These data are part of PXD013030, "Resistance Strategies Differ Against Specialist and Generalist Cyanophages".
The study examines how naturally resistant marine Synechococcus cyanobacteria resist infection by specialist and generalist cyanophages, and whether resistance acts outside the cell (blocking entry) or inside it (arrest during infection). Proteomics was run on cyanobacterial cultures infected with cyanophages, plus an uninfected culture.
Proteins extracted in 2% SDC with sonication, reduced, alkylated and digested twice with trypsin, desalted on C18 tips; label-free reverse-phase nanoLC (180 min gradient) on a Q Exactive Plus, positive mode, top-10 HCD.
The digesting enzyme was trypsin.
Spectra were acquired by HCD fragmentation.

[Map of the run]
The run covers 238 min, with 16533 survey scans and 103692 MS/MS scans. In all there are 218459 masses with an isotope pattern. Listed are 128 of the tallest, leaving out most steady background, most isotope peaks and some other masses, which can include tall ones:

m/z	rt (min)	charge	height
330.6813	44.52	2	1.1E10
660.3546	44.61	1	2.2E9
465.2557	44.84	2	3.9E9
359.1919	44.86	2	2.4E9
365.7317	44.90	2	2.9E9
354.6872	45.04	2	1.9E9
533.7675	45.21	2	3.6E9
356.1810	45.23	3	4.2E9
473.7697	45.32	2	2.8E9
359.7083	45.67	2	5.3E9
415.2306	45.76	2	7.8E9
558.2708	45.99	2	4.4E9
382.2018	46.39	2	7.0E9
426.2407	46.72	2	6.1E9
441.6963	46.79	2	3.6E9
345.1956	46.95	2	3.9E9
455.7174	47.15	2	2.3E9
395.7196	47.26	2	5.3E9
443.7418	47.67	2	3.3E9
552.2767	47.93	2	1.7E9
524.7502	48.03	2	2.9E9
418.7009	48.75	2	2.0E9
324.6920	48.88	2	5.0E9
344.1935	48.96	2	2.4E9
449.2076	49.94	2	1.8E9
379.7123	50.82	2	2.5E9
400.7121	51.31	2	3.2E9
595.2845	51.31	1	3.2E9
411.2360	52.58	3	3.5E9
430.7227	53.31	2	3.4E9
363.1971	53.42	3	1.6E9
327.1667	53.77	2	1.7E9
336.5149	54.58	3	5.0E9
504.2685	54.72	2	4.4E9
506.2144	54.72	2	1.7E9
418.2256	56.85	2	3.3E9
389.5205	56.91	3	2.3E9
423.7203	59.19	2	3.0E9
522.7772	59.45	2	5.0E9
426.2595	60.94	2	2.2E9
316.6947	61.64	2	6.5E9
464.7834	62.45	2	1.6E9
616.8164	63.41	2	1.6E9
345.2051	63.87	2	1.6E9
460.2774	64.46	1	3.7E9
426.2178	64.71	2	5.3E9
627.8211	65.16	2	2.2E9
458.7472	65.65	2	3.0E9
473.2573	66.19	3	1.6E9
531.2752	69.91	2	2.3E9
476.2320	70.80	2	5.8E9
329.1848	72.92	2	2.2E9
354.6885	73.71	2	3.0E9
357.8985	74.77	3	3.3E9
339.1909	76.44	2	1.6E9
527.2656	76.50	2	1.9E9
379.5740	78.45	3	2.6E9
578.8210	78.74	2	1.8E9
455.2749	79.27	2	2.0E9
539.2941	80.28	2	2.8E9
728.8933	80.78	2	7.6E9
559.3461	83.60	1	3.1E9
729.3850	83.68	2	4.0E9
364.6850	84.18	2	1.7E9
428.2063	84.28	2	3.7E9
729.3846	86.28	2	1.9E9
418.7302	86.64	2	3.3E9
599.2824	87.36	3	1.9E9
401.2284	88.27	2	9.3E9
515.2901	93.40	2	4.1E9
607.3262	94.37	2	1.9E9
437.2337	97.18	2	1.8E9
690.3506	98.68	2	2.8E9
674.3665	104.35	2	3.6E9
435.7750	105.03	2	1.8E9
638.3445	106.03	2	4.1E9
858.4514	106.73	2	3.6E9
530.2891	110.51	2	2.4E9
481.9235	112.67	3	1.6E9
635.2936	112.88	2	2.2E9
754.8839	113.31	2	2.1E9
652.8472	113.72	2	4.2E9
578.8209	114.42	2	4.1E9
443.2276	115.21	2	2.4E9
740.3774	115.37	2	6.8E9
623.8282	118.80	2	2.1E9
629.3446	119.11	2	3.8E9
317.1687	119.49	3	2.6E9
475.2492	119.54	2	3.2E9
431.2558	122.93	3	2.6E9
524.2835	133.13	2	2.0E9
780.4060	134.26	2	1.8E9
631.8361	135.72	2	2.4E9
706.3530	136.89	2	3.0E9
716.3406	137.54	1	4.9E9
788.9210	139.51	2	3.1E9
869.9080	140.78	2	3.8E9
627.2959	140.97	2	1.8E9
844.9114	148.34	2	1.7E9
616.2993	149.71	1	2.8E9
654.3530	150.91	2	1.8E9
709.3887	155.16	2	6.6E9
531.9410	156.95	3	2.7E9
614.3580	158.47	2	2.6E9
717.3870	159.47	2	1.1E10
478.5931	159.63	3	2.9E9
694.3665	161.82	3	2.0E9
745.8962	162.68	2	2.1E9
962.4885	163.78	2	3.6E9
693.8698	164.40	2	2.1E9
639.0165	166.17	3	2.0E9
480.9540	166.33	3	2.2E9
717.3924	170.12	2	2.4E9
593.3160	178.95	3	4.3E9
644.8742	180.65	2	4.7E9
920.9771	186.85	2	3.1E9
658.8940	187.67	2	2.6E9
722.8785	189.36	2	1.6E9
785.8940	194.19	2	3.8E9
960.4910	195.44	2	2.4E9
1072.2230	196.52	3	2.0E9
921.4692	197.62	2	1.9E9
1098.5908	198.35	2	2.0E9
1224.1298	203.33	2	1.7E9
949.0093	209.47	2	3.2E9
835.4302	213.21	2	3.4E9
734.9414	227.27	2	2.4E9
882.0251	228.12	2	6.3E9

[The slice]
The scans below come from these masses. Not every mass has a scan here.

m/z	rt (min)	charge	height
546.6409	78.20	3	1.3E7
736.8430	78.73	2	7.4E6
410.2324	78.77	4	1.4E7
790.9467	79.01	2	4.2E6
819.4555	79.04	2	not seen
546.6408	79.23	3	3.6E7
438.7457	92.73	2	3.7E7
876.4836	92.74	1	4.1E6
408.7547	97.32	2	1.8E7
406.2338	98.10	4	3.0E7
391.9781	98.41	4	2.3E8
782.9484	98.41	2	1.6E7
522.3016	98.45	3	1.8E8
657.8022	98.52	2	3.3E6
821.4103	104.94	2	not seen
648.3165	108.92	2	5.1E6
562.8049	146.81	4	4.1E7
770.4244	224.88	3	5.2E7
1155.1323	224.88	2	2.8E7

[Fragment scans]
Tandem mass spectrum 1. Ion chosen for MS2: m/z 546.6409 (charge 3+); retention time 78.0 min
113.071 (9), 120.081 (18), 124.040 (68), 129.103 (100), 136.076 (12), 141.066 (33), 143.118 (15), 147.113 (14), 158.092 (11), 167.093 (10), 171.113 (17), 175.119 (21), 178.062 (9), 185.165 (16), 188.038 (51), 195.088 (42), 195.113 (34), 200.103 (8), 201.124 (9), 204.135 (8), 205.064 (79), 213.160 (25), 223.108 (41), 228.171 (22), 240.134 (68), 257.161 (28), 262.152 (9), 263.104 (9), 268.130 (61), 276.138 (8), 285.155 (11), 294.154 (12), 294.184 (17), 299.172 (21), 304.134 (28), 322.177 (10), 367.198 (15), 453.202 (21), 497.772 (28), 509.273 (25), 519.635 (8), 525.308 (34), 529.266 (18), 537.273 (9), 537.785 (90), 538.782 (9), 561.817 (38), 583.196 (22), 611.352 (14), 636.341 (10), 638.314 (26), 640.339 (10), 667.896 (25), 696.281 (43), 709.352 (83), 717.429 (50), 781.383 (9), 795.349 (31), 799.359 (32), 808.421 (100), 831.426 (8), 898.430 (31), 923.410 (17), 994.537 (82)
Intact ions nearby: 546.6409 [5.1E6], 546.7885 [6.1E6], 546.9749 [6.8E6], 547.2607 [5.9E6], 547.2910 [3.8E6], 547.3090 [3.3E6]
Identified fragments: y1-H2O at 129.103; b2-CH4SO at 141.066; y1 at 147.113; b2 at 205.064; b3-CH4SO at 240.134; a3 at 276.138; b3 at 304.134; y9++ at 497.772; prec-CH4SO+++ at 525.308; y10++ at 561.817; y11++ at 611.352; y5 at 640.339; y12++ at 667.896; y13++ at 717.429; y9 at 994.537
Possible identities: {"GM[Oxidation]VLVKPGSITPH[Carbamidomethyl]TK": "70%"}

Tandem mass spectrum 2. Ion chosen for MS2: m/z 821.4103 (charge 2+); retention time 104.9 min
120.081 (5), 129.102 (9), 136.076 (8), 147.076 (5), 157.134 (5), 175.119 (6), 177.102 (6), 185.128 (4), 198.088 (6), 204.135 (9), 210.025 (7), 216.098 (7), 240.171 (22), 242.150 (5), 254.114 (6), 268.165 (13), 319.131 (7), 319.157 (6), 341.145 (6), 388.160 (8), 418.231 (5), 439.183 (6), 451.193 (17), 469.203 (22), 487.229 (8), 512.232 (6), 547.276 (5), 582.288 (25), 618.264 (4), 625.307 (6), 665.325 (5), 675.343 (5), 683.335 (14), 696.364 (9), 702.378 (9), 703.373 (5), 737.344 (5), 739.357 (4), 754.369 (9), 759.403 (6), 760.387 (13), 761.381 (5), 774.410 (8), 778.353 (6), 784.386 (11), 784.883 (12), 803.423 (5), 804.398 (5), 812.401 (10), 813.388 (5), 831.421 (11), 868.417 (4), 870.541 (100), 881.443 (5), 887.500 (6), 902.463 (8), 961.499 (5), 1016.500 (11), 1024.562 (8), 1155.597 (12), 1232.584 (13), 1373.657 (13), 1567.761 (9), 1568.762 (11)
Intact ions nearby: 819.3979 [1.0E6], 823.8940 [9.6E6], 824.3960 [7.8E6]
Identified fragments: imm Y at 136.076; y1 at 175.119; b3 at 388.160; b4 at 487.229; b5 at 618.264; y6 at 675.343; y12++ at 696.364; y7 at 774.410; prec-H2O++ at 812.401; b7 at 868.417; y8 at 887.500; y9 at 1024.562; y10 at 1155.597
Possible identities: {"YSHVMHIVSQVEGR": "99%"}

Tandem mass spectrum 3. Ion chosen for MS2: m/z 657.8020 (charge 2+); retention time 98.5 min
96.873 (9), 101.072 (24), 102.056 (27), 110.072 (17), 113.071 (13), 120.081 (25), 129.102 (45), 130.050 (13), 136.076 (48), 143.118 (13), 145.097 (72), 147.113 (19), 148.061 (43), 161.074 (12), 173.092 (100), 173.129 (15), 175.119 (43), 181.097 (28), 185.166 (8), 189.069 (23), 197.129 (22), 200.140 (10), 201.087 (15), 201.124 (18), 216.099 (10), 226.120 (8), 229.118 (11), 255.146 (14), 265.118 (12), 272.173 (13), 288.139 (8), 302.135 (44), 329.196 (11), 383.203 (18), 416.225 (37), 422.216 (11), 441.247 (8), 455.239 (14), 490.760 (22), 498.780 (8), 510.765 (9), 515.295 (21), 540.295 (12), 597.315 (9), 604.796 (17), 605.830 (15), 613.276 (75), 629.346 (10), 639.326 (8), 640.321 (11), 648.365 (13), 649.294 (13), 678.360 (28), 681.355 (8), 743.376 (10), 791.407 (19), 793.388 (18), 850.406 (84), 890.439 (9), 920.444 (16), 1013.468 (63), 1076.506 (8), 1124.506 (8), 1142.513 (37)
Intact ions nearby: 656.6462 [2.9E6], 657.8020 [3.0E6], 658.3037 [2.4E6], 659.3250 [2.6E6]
Identified fragments: imm E at 102.056; imm Y at 136.076; a2 at 145.097; b2 at 173.092; y1 at 175.119; internal AE at 201.087; y2-NH3 at 255.146; y2 at 272.173; b3 at 302.135; y3 at 329.196; y4 at 416.225; y5 at 515.295; prec-NH3++ at 649.294; y6 at 678.360; y7 at 793.388; y8 at 850.406; y9 at 1013.468; y10-H2O at 1124.506; y10 at 1142.513
Possible identities: {"TAEYGDYVSGPR": "99%"}

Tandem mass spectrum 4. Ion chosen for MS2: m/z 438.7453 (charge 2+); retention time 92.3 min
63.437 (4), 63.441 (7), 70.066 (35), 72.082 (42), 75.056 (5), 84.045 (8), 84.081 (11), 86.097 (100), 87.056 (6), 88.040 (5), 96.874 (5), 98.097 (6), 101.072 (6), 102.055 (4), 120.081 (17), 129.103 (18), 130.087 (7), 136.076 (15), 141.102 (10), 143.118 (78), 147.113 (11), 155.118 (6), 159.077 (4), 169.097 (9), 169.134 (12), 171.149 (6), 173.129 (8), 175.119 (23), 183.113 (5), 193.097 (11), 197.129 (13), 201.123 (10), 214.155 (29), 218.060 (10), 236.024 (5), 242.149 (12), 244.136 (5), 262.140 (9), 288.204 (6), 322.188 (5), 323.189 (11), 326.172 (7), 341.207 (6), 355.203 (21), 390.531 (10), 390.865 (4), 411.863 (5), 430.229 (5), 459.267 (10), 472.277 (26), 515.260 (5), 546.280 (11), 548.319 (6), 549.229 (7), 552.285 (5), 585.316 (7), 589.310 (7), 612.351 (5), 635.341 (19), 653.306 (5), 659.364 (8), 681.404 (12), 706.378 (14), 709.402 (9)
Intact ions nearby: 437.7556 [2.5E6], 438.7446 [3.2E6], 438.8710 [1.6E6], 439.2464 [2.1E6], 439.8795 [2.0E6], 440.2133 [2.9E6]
Identified fragments: imm P at 70.066; imm K-NH3 at 84.081; imm L/I at 86.097; imm D at 88.040; y1-H2O at 129.103; y1-NH3 at 130.087; imm Y at 136.076; a1 at 143.118; y1 at 147.113; a2 at 214.155; b2 at 242.149; y2 at 262.140; internal PID at 326.172; prec-NH3++ at 430.229; y4 at 472.277; y5 at 635.341; y6 at 706.378
Possible identities: {"[Carbamidomethyl]-LAYPIDK": "85%"}

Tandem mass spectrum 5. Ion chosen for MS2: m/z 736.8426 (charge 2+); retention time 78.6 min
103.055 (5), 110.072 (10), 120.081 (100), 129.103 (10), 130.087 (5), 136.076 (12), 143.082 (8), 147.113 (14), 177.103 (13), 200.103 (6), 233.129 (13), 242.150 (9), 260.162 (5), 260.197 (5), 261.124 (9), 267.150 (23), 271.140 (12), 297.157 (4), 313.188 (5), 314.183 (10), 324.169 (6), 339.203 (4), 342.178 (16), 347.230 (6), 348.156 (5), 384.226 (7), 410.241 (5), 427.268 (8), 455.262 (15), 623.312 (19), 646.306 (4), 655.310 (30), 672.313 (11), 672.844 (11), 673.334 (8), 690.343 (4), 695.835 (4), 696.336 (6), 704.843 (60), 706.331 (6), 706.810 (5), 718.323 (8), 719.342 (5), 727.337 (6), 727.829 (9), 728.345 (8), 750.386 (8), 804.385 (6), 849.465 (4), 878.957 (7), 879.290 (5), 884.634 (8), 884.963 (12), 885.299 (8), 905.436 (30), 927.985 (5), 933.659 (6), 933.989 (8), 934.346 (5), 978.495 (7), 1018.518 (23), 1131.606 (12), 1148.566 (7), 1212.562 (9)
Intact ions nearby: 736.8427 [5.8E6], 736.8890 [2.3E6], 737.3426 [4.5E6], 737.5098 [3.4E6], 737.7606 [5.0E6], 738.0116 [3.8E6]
Identified fragments: y1-H2O at 129.103; y1-NH3 at 130.087; imm Y at 136.076; y1 at 147.113; a2 at 233.129; y2 at 260.197; b2 at 261.124; y3 at 347.230; b3 at 348.156; y11-CH4SO++ at 623.312; y11-H2O++ at 646.306; y11++ at 655.310; prec-CH4SO++ at 704.843; y6 at 750.386; y8 at 978.495; y10-CH4SO at 1148.566; y10 at 1212.562
Possible identities: {"YPSM[Oxidation]EVM[Oxidation]QQSIK": "99%"}

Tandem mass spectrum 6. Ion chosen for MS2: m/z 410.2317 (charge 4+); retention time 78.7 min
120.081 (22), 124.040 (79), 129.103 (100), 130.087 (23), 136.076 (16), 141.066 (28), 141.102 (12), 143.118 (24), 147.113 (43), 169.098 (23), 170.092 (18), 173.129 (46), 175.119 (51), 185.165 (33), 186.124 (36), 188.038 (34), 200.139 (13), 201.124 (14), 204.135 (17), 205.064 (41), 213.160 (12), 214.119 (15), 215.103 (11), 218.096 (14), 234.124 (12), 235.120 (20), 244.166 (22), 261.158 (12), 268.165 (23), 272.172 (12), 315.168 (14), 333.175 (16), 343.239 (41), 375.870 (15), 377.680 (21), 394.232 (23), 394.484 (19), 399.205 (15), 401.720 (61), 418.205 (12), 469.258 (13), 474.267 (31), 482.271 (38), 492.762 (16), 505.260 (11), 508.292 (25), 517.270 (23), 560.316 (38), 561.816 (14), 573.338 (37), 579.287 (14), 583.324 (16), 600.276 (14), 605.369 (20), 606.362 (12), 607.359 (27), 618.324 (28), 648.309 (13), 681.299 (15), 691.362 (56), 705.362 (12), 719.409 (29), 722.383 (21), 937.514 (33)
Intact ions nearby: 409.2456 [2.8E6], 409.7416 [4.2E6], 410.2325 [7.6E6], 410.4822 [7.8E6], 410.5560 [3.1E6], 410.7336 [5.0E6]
Identified fragments: y1-H2O at 129.103; y1-NH3 at 130.087; b2-CH4SO at 141.066; y1 at 147.113; b2 at 205.064; prec-CH4SO++++ at 394.232; prec-CH4SO++++ isotope at 394.484; b4-H2O at 399.205; y9++ at 469.258; y4 at 482.271; y10++ at 561.816; y5 at 583.324; y9 at 937.514
Possible identities: {"GM[Oxidation]VLVK[Carbamidomethyl]PGSITPHTK": "40%"}

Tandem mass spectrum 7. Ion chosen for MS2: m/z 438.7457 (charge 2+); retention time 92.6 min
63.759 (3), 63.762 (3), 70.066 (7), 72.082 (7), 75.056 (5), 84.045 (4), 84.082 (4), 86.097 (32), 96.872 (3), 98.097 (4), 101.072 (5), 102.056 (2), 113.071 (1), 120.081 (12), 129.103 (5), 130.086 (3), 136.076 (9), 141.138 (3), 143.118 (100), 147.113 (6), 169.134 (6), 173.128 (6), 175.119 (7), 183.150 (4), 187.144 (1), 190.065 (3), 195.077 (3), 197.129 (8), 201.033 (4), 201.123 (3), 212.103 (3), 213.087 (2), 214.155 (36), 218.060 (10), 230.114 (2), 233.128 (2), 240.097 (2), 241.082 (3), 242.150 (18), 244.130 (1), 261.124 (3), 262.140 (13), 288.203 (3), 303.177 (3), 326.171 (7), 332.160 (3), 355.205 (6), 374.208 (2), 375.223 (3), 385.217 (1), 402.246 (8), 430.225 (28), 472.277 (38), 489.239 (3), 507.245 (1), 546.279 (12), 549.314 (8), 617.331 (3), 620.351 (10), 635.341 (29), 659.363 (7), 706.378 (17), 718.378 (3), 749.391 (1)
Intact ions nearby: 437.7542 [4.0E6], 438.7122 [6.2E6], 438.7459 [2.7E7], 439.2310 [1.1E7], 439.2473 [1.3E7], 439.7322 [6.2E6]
The same precursor as scan 4 and at about the same time. The peaks in common include scan 4's b2, y1, y2, y4, y5 and y6.
Identified fragments: imm P at 70.066; imm K-NH3 at 84.082; imm L/I at 86.097; y1-H2O at 129.103; y1-NH3 at 130.086; imm Y at 136.076; a1 at 143.118; y1 at 147.113; a2 at 214.155; internal YP-CO at 233.128; b2 at 242.150; y2-H2O at 244.130; internal YP at 261.124; y2 at 262.140; internal PID at 326.171; internal AYP at 332.160; internal YPI at 374.208; y3 at 375.223; y4 at 472.277; internal YPID at 489.239; y5-H2O at 617.331; y5 at 635.341; y6 at 706.378
Possible identities: {"[Carbamidomethyl]-LAYPIDK": "85%"}

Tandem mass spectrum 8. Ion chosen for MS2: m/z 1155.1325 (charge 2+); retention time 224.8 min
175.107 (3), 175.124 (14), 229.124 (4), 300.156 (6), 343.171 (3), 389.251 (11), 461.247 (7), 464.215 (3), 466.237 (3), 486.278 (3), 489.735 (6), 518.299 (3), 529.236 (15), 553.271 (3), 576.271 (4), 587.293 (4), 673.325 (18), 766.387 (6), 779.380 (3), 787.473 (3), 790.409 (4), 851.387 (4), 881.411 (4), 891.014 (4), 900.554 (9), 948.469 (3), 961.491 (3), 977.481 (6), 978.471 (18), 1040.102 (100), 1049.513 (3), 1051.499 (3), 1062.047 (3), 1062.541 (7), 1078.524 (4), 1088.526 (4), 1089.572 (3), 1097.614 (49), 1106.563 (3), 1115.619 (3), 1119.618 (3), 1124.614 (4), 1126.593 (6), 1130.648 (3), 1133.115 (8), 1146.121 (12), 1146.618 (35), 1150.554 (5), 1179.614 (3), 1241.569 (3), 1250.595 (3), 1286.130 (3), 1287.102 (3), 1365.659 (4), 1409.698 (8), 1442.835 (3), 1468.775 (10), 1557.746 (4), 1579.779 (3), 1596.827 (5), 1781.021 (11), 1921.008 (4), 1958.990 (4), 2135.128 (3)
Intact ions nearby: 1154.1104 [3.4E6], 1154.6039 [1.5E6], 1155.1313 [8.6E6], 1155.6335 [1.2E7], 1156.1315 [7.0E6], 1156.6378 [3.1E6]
Identified fragments: internal ELG at 300.156; y3 at 389.251; y4 at 518.299; b5 at 529.236; y7 at 787.473; b15++ at 790.409; y16++ at 891.014; y8 at 900.554; y19++ at 1040.102; b10-NH3 at 1049.513; y20++ at 1097.614; y10 at 1130.648; prec-H2O++ at 1146.121; prec-NH3++ at 1146.618; b11 at 1179.614; b13 at 1409.698; y13 at 1442.835; y16 at 1781.021; b18 at 1921.008; b20 at 2135.128
Possible identities: {"DDAARPQIAQLTELGLVELTR": "99%"}

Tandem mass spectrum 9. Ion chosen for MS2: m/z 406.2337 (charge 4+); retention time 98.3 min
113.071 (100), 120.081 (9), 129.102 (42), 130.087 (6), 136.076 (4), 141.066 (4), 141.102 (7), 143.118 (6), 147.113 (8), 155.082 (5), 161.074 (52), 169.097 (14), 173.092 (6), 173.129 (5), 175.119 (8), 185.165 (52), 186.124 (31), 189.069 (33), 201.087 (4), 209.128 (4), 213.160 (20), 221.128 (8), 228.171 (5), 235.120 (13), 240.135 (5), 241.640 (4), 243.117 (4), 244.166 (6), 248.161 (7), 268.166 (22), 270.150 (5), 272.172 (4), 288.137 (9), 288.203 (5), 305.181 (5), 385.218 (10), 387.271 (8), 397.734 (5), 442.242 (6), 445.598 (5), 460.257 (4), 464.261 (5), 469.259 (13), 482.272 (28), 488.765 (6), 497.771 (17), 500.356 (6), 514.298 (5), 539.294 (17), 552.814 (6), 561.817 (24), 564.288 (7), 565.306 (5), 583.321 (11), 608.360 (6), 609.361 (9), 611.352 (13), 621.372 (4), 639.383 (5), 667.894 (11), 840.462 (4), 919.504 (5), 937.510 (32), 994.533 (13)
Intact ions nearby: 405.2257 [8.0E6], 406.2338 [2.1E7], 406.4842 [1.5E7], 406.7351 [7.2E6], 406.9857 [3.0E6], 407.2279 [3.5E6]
Identified fragments: y1-H2O at 129.102; y1-NH3 at 130.087; y1 at 147.113; a2 at 161.074; b2 at 189.069; y4++ at 241.640; y2 at 248.161; b3 at 288.137; y3 at 385.218; y12+++ at 445.598; y9-H2O++ at 460.257; y4-H2O at 464.261; y9++ at 469.259; y4 at 482.272; y10-H2O++ at 552.814; y10++ at 561.817; y5-H2O at 565.306; y5 at 583.321; y11++ at 611.352; y12++ at 667.894; y8 at 840.462; y9-H2O at 919.504; y9 at 937.510
Possible identities: {"GMVLVK[Carbamidomethyl]PGSITPHTK": "75%"}

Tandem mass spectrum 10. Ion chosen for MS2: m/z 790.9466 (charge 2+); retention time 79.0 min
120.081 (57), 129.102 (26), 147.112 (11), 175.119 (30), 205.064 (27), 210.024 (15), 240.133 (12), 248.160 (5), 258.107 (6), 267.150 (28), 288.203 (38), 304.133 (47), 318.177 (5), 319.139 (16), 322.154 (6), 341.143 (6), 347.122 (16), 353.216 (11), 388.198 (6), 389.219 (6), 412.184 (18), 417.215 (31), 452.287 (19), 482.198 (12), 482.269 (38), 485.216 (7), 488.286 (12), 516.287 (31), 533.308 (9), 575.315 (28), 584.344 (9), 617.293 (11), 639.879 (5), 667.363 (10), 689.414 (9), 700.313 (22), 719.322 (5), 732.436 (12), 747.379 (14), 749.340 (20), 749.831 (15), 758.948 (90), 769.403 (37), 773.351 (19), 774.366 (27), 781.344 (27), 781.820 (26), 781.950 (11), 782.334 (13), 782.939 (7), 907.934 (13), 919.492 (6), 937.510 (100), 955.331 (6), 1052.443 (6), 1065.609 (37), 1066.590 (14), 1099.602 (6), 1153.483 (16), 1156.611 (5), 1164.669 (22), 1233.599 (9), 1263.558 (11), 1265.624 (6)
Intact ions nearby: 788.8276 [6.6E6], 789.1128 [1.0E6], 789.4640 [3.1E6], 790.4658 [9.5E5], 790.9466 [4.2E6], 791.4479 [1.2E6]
Identified fragments: y1-H2O at 129.102; y1 at 147.112; b2 at 205.064; b3-CH4SO at 240.133; y2 at 248.160; b3 at 304.133; b4-CH4SO at 353.216; a4 at 389.219; b4 at 417.215; b5-CH4SO at 452.287; y4 at 482.269; a5 at 488.286; b5 at 516.287; y10++ at 533.308; b13++ at 667.363; prec-CH4SO++ at 758.948; prec-H2O++ at 781.950; y9-H2O at 919.492; y9 at 937.510; y10 at 1065.609; b11 at 1099.602; y11 at 1164.669
Possible identities: {"GM[Oxidation]VLVKPGSITPHTK": "99%"}

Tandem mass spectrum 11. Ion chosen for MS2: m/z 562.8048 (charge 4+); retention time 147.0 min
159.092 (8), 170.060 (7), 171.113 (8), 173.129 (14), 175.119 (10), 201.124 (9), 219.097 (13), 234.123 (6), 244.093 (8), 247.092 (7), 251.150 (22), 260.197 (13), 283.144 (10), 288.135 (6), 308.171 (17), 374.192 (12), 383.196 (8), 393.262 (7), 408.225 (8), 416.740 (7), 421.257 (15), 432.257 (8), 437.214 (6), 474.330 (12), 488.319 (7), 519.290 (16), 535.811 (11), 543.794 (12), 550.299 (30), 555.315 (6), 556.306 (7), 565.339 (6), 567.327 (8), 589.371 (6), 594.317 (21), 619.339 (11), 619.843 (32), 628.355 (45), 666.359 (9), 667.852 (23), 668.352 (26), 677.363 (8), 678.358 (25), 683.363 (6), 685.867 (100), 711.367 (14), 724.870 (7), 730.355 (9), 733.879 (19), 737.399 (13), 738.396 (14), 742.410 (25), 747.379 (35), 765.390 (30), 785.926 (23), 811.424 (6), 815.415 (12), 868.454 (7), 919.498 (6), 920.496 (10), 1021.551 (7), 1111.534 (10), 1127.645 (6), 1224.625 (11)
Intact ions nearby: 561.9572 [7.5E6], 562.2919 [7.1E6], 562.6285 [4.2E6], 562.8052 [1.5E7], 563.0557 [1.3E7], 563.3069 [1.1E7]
Identified fragments: internal GL at 171.113; internal SL-CO at 173.129; internal SL at 201.124; internal DQ at 244.093; b2 at 251.150; y2 at 260.197; b3 at 308.171; b7-H2O++ at 374.192; b7++ at 383.196; a4 at 393.262; b4 at 421.257; internal HGLE at 437.214; y4 at 474.330; y9++ at 535.811; b5 at 550.299; y10-H2O++ at 555.315; y11-NH3++ at 619.843; y11++ at 628.355; b6 at 678.358; y12++ at 685.867; a7 at 737.399; y13++ at 742.410; b7-H2O at 747.379; b7 at 765.390; y14++ at 785.926; y10 at 1127.645
Possible identities: {"IHGLEQSLDQGPLDRDTLIK": "99%"}

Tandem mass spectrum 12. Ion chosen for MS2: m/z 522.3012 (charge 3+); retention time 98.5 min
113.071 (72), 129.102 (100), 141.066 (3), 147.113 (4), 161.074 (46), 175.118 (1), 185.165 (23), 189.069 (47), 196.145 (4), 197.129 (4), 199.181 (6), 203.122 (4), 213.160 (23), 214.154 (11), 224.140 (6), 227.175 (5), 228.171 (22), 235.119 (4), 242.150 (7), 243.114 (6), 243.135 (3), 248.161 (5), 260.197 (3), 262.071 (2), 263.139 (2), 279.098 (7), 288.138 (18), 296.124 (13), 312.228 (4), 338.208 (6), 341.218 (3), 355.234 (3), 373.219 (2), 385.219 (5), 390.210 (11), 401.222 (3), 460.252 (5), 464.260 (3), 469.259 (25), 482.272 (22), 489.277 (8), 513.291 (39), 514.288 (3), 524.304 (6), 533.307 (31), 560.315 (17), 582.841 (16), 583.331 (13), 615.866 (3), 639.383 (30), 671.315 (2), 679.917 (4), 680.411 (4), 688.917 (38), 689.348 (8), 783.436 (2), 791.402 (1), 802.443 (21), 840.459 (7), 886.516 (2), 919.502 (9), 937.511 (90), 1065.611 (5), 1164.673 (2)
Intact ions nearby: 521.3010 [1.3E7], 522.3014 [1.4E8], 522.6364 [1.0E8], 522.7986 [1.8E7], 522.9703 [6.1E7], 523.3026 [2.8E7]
Compared with scan 10, this peptide measures about 16.00 Da lighter. Recurring here: scan 10's y1, y2, y4, y9, y10, y10++ and y11. Shifted by that mass: that scan's b2 to 189.069, b3 to 288.138, b4 to 401.222.
Identified fragments: y1-H2O at 129.102; y1 at 147.113; a2 at 161.074; internal VL-CO at 185.165; b2 at 189.069; internal VL at 213.160; internal VK at 228.171; internal PH at 235.119; y2 at 248.161; b3 at 288.138; internal VLV at 312.228; y3 at 385.219; b4 at 401.222; y9-H2O++ at 460.252; y4-H2O at 464.260; y9++ at 469.259; y4 at 482.272; y10-H2O++ at 524.304; y10++ at 533.307; y11++ at 582.841; y12++ at 639.383; y13-H2O++ at 679.917; y13++ at 688.917; y7 at 783.436; y8 at 840.459; y9-H2O at 919.502; y9 at 937.511; y10 at 1065.611; y11 at 1164.673
Possible identities: {"GMVLVKPGSITPHTK": "99%"}

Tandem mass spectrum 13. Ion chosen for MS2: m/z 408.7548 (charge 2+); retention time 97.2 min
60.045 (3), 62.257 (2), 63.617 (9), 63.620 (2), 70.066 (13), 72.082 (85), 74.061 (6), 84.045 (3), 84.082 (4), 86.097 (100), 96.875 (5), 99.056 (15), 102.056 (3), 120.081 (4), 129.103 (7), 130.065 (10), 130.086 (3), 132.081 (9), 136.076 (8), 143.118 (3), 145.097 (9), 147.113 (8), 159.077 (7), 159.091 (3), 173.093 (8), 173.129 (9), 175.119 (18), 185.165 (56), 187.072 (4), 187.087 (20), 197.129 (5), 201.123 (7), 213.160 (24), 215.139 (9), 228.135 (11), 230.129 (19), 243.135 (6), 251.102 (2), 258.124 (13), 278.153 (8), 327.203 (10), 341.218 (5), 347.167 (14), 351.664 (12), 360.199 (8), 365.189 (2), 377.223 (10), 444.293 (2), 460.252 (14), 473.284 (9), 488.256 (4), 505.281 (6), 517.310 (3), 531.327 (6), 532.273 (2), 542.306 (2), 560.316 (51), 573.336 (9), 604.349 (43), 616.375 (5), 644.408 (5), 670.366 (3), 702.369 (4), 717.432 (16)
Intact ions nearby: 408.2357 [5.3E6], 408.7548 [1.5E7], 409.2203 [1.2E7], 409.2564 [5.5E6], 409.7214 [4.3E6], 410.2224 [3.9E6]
Identified fragments: imm V at 72.082; imm Q-NH3 at 84.045; imm K-NH3 at 84.082; imm L/I at 86.097; y1-H2O at 129.103; y1-NH3 at 130.086; y1 at 147.113; a2 at 185.165; b2 at 213.160; internal VQ at 228.135; y2 at 278.153; internal VQV at 327.203; internal LVQ at 341.218; y3-NH3 at 360.199; y3 at 377.223; y4-NH3 at 488.256; y4 at 505.281; y5 at 604.349; y6 at 717.432
Possible identities: {"VLVQVMK": "99%"}

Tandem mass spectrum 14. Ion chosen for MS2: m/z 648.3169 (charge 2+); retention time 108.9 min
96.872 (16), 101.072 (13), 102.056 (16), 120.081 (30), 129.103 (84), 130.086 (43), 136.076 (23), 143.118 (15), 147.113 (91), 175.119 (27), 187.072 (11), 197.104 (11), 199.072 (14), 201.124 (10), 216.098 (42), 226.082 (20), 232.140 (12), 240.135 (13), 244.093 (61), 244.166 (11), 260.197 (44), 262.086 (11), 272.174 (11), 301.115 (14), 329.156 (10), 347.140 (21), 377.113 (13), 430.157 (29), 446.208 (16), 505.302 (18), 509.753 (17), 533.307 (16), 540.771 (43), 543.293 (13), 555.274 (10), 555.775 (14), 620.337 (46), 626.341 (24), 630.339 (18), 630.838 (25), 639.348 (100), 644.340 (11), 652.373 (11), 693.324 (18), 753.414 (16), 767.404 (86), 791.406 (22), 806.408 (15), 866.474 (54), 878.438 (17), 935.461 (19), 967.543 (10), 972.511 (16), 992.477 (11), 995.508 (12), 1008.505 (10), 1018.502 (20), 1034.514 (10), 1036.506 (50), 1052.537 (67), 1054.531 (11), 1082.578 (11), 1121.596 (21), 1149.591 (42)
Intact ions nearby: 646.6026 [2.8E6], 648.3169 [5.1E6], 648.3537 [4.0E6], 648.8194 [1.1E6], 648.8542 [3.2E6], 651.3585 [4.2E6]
Identified fragments: imm E at 102.056; imm F at 120.081; y1 at 175.119; a2 at 216.098; b2-H2O at 226.082; b2 at 244.093; b3 at 301.115; b4 at 430.157; y5 at 533.307; y6 at 620.337; y7 at 767.404; y8 at 866.474; y9 at 995.508; y10 at 1052.537
Possible identities: {"NEGEVFSGSITR": "99%"}

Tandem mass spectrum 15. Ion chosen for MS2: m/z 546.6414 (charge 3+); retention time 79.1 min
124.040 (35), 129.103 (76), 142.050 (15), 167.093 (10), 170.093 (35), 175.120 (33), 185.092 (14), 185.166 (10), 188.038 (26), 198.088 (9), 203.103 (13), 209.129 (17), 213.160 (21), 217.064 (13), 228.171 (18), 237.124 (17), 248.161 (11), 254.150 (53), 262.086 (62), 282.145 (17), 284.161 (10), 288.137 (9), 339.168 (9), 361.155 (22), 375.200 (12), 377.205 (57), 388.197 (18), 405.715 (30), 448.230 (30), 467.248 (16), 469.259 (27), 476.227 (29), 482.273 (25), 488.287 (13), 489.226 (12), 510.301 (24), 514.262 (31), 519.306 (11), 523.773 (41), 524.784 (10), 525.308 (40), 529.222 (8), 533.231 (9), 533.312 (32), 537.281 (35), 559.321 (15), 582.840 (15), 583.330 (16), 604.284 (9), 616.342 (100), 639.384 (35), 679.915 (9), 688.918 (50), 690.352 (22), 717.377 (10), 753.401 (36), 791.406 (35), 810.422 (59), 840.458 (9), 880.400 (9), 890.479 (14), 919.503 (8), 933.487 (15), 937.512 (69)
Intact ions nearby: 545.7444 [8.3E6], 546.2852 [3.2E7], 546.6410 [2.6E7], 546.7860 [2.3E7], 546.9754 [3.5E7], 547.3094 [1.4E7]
Compared with scan 10, this peptide measures about 57.02 Da heavier. The peaks in common include that scan's y2, y4, y9 and y10++. Moved by the same mass: scan 10's b2 to 262.086, b3 to 361.155.
Identified fragments: y1-H2O at 129.103; b2-CH4SO at 198.088; y2 at 248.161; b2 at 262.086; b3 at 361.155; y9++ at 469.259; y4 at 482.273; prec-CH4SO+++ at 525.308; y10++ at 533.312; y11++ at 582.840; y12++ at 639.384; y13-H2O++ at 679.915; y13++ at 688.918; y8 at 840.458; y9-H2O at 919.503; y9 at 937.512
Possible identities: {"[Carbamidomethyl]-GM[Oxidation]VLVKPGSITPHTK": "80%"}

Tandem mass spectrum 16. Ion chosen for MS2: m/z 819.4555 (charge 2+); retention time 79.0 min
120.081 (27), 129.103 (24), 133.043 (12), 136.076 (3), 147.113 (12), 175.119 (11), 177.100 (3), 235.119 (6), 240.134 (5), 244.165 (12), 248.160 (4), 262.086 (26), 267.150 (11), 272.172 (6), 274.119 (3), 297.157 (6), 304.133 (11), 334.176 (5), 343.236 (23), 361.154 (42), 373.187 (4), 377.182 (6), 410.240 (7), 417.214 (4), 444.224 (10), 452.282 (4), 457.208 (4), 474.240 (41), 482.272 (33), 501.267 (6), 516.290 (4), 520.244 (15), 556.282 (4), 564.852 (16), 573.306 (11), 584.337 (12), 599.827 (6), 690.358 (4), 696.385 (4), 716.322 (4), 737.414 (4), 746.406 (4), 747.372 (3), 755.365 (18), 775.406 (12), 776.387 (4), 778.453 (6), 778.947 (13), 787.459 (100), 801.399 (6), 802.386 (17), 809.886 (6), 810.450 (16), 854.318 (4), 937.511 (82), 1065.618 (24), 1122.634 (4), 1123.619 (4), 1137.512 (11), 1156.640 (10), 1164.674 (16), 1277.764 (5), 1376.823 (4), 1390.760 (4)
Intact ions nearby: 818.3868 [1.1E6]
Compared with scan 10, this peptide measures about 57.02 Da heavier. Shared peaks include that scan's y1, y2, y4, y9 and y11. Moved by the same mass: that scan's b2 to 262.086, b3 to 361.154, b4 to 474.240, b5 to 573.306, b11 to 1156.640.
Identified fragments: y1-H2O at 129.103; y1 at 147.113; internal PH at 235.119; y2 at 248.160; b2 at 262.086; b3-CH4SO at 297.157; b3 at 361.154; b4-CH4SO at 410.240; b4 at 474.240; y4 at 482.272; b5 at 573.306; b14++ at 746.406; prec-CH4SO++ at 787.459; prec-H2O++ at 810.450; y9 at 937.511; b11 at 1156.640; y11 at 1164.674; y12 at 1277.764; y13 at 1376.823; b13 at 1390.760
Possible identities: {"[Carbamidomethyl]-GM[Oxidation]VLVKPGSITPHTK": "85%"}

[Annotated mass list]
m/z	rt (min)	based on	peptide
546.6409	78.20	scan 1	GM[Oxidation]VLVKPGSITPH[Carbamidomethyl]TK (uncertain)
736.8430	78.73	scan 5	YPSM[Oxidation]EVM[Oxidation]QQSIK
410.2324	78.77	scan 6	GM[Oxidation]VLVK[Carbamidomethyl]PGSITPHTK (only a guess)
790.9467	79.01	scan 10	GM[Oxidation]VLVKPGSITPHTK
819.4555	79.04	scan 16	[Carbamidomethyl]-GM[Oxidation]VLVKPGSITPHTK
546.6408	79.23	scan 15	[Carbamidomethyl]-GM[Oxidation]VLVKPGSITPHTK (uncertain)
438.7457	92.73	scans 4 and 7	[Carbamidomethyl]-LAYPIDK
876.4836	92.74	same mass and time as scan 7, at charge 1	[Carbamidomethyl]-LAYPIDK
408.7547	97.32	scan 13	VLVQVMK
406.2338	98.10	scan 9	GMVLVK[Carbamidomethyl]PGSITPHTK (uncertain)
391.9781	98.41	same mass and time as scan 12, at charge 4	GMVLVKPGSITPHTK
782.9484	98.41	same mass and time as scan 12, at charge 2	GMVLVKPGSITPHTK
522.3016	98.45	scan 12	GMVLVKPGSITPHTK
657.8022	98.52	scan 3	TAEYGDYVSGPR
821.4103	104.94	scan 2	YSHVMHIVSQVEGR
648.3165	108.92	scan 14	NEGEVFSGSITR
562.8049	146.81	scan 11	IHGLEQSLDQGPLDRDTLIK
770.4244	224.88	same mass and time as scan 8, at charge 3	DDAARPQIAQLTELGLVELTR
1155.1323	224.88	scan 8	DDAARPQIAQLTELGLVELTR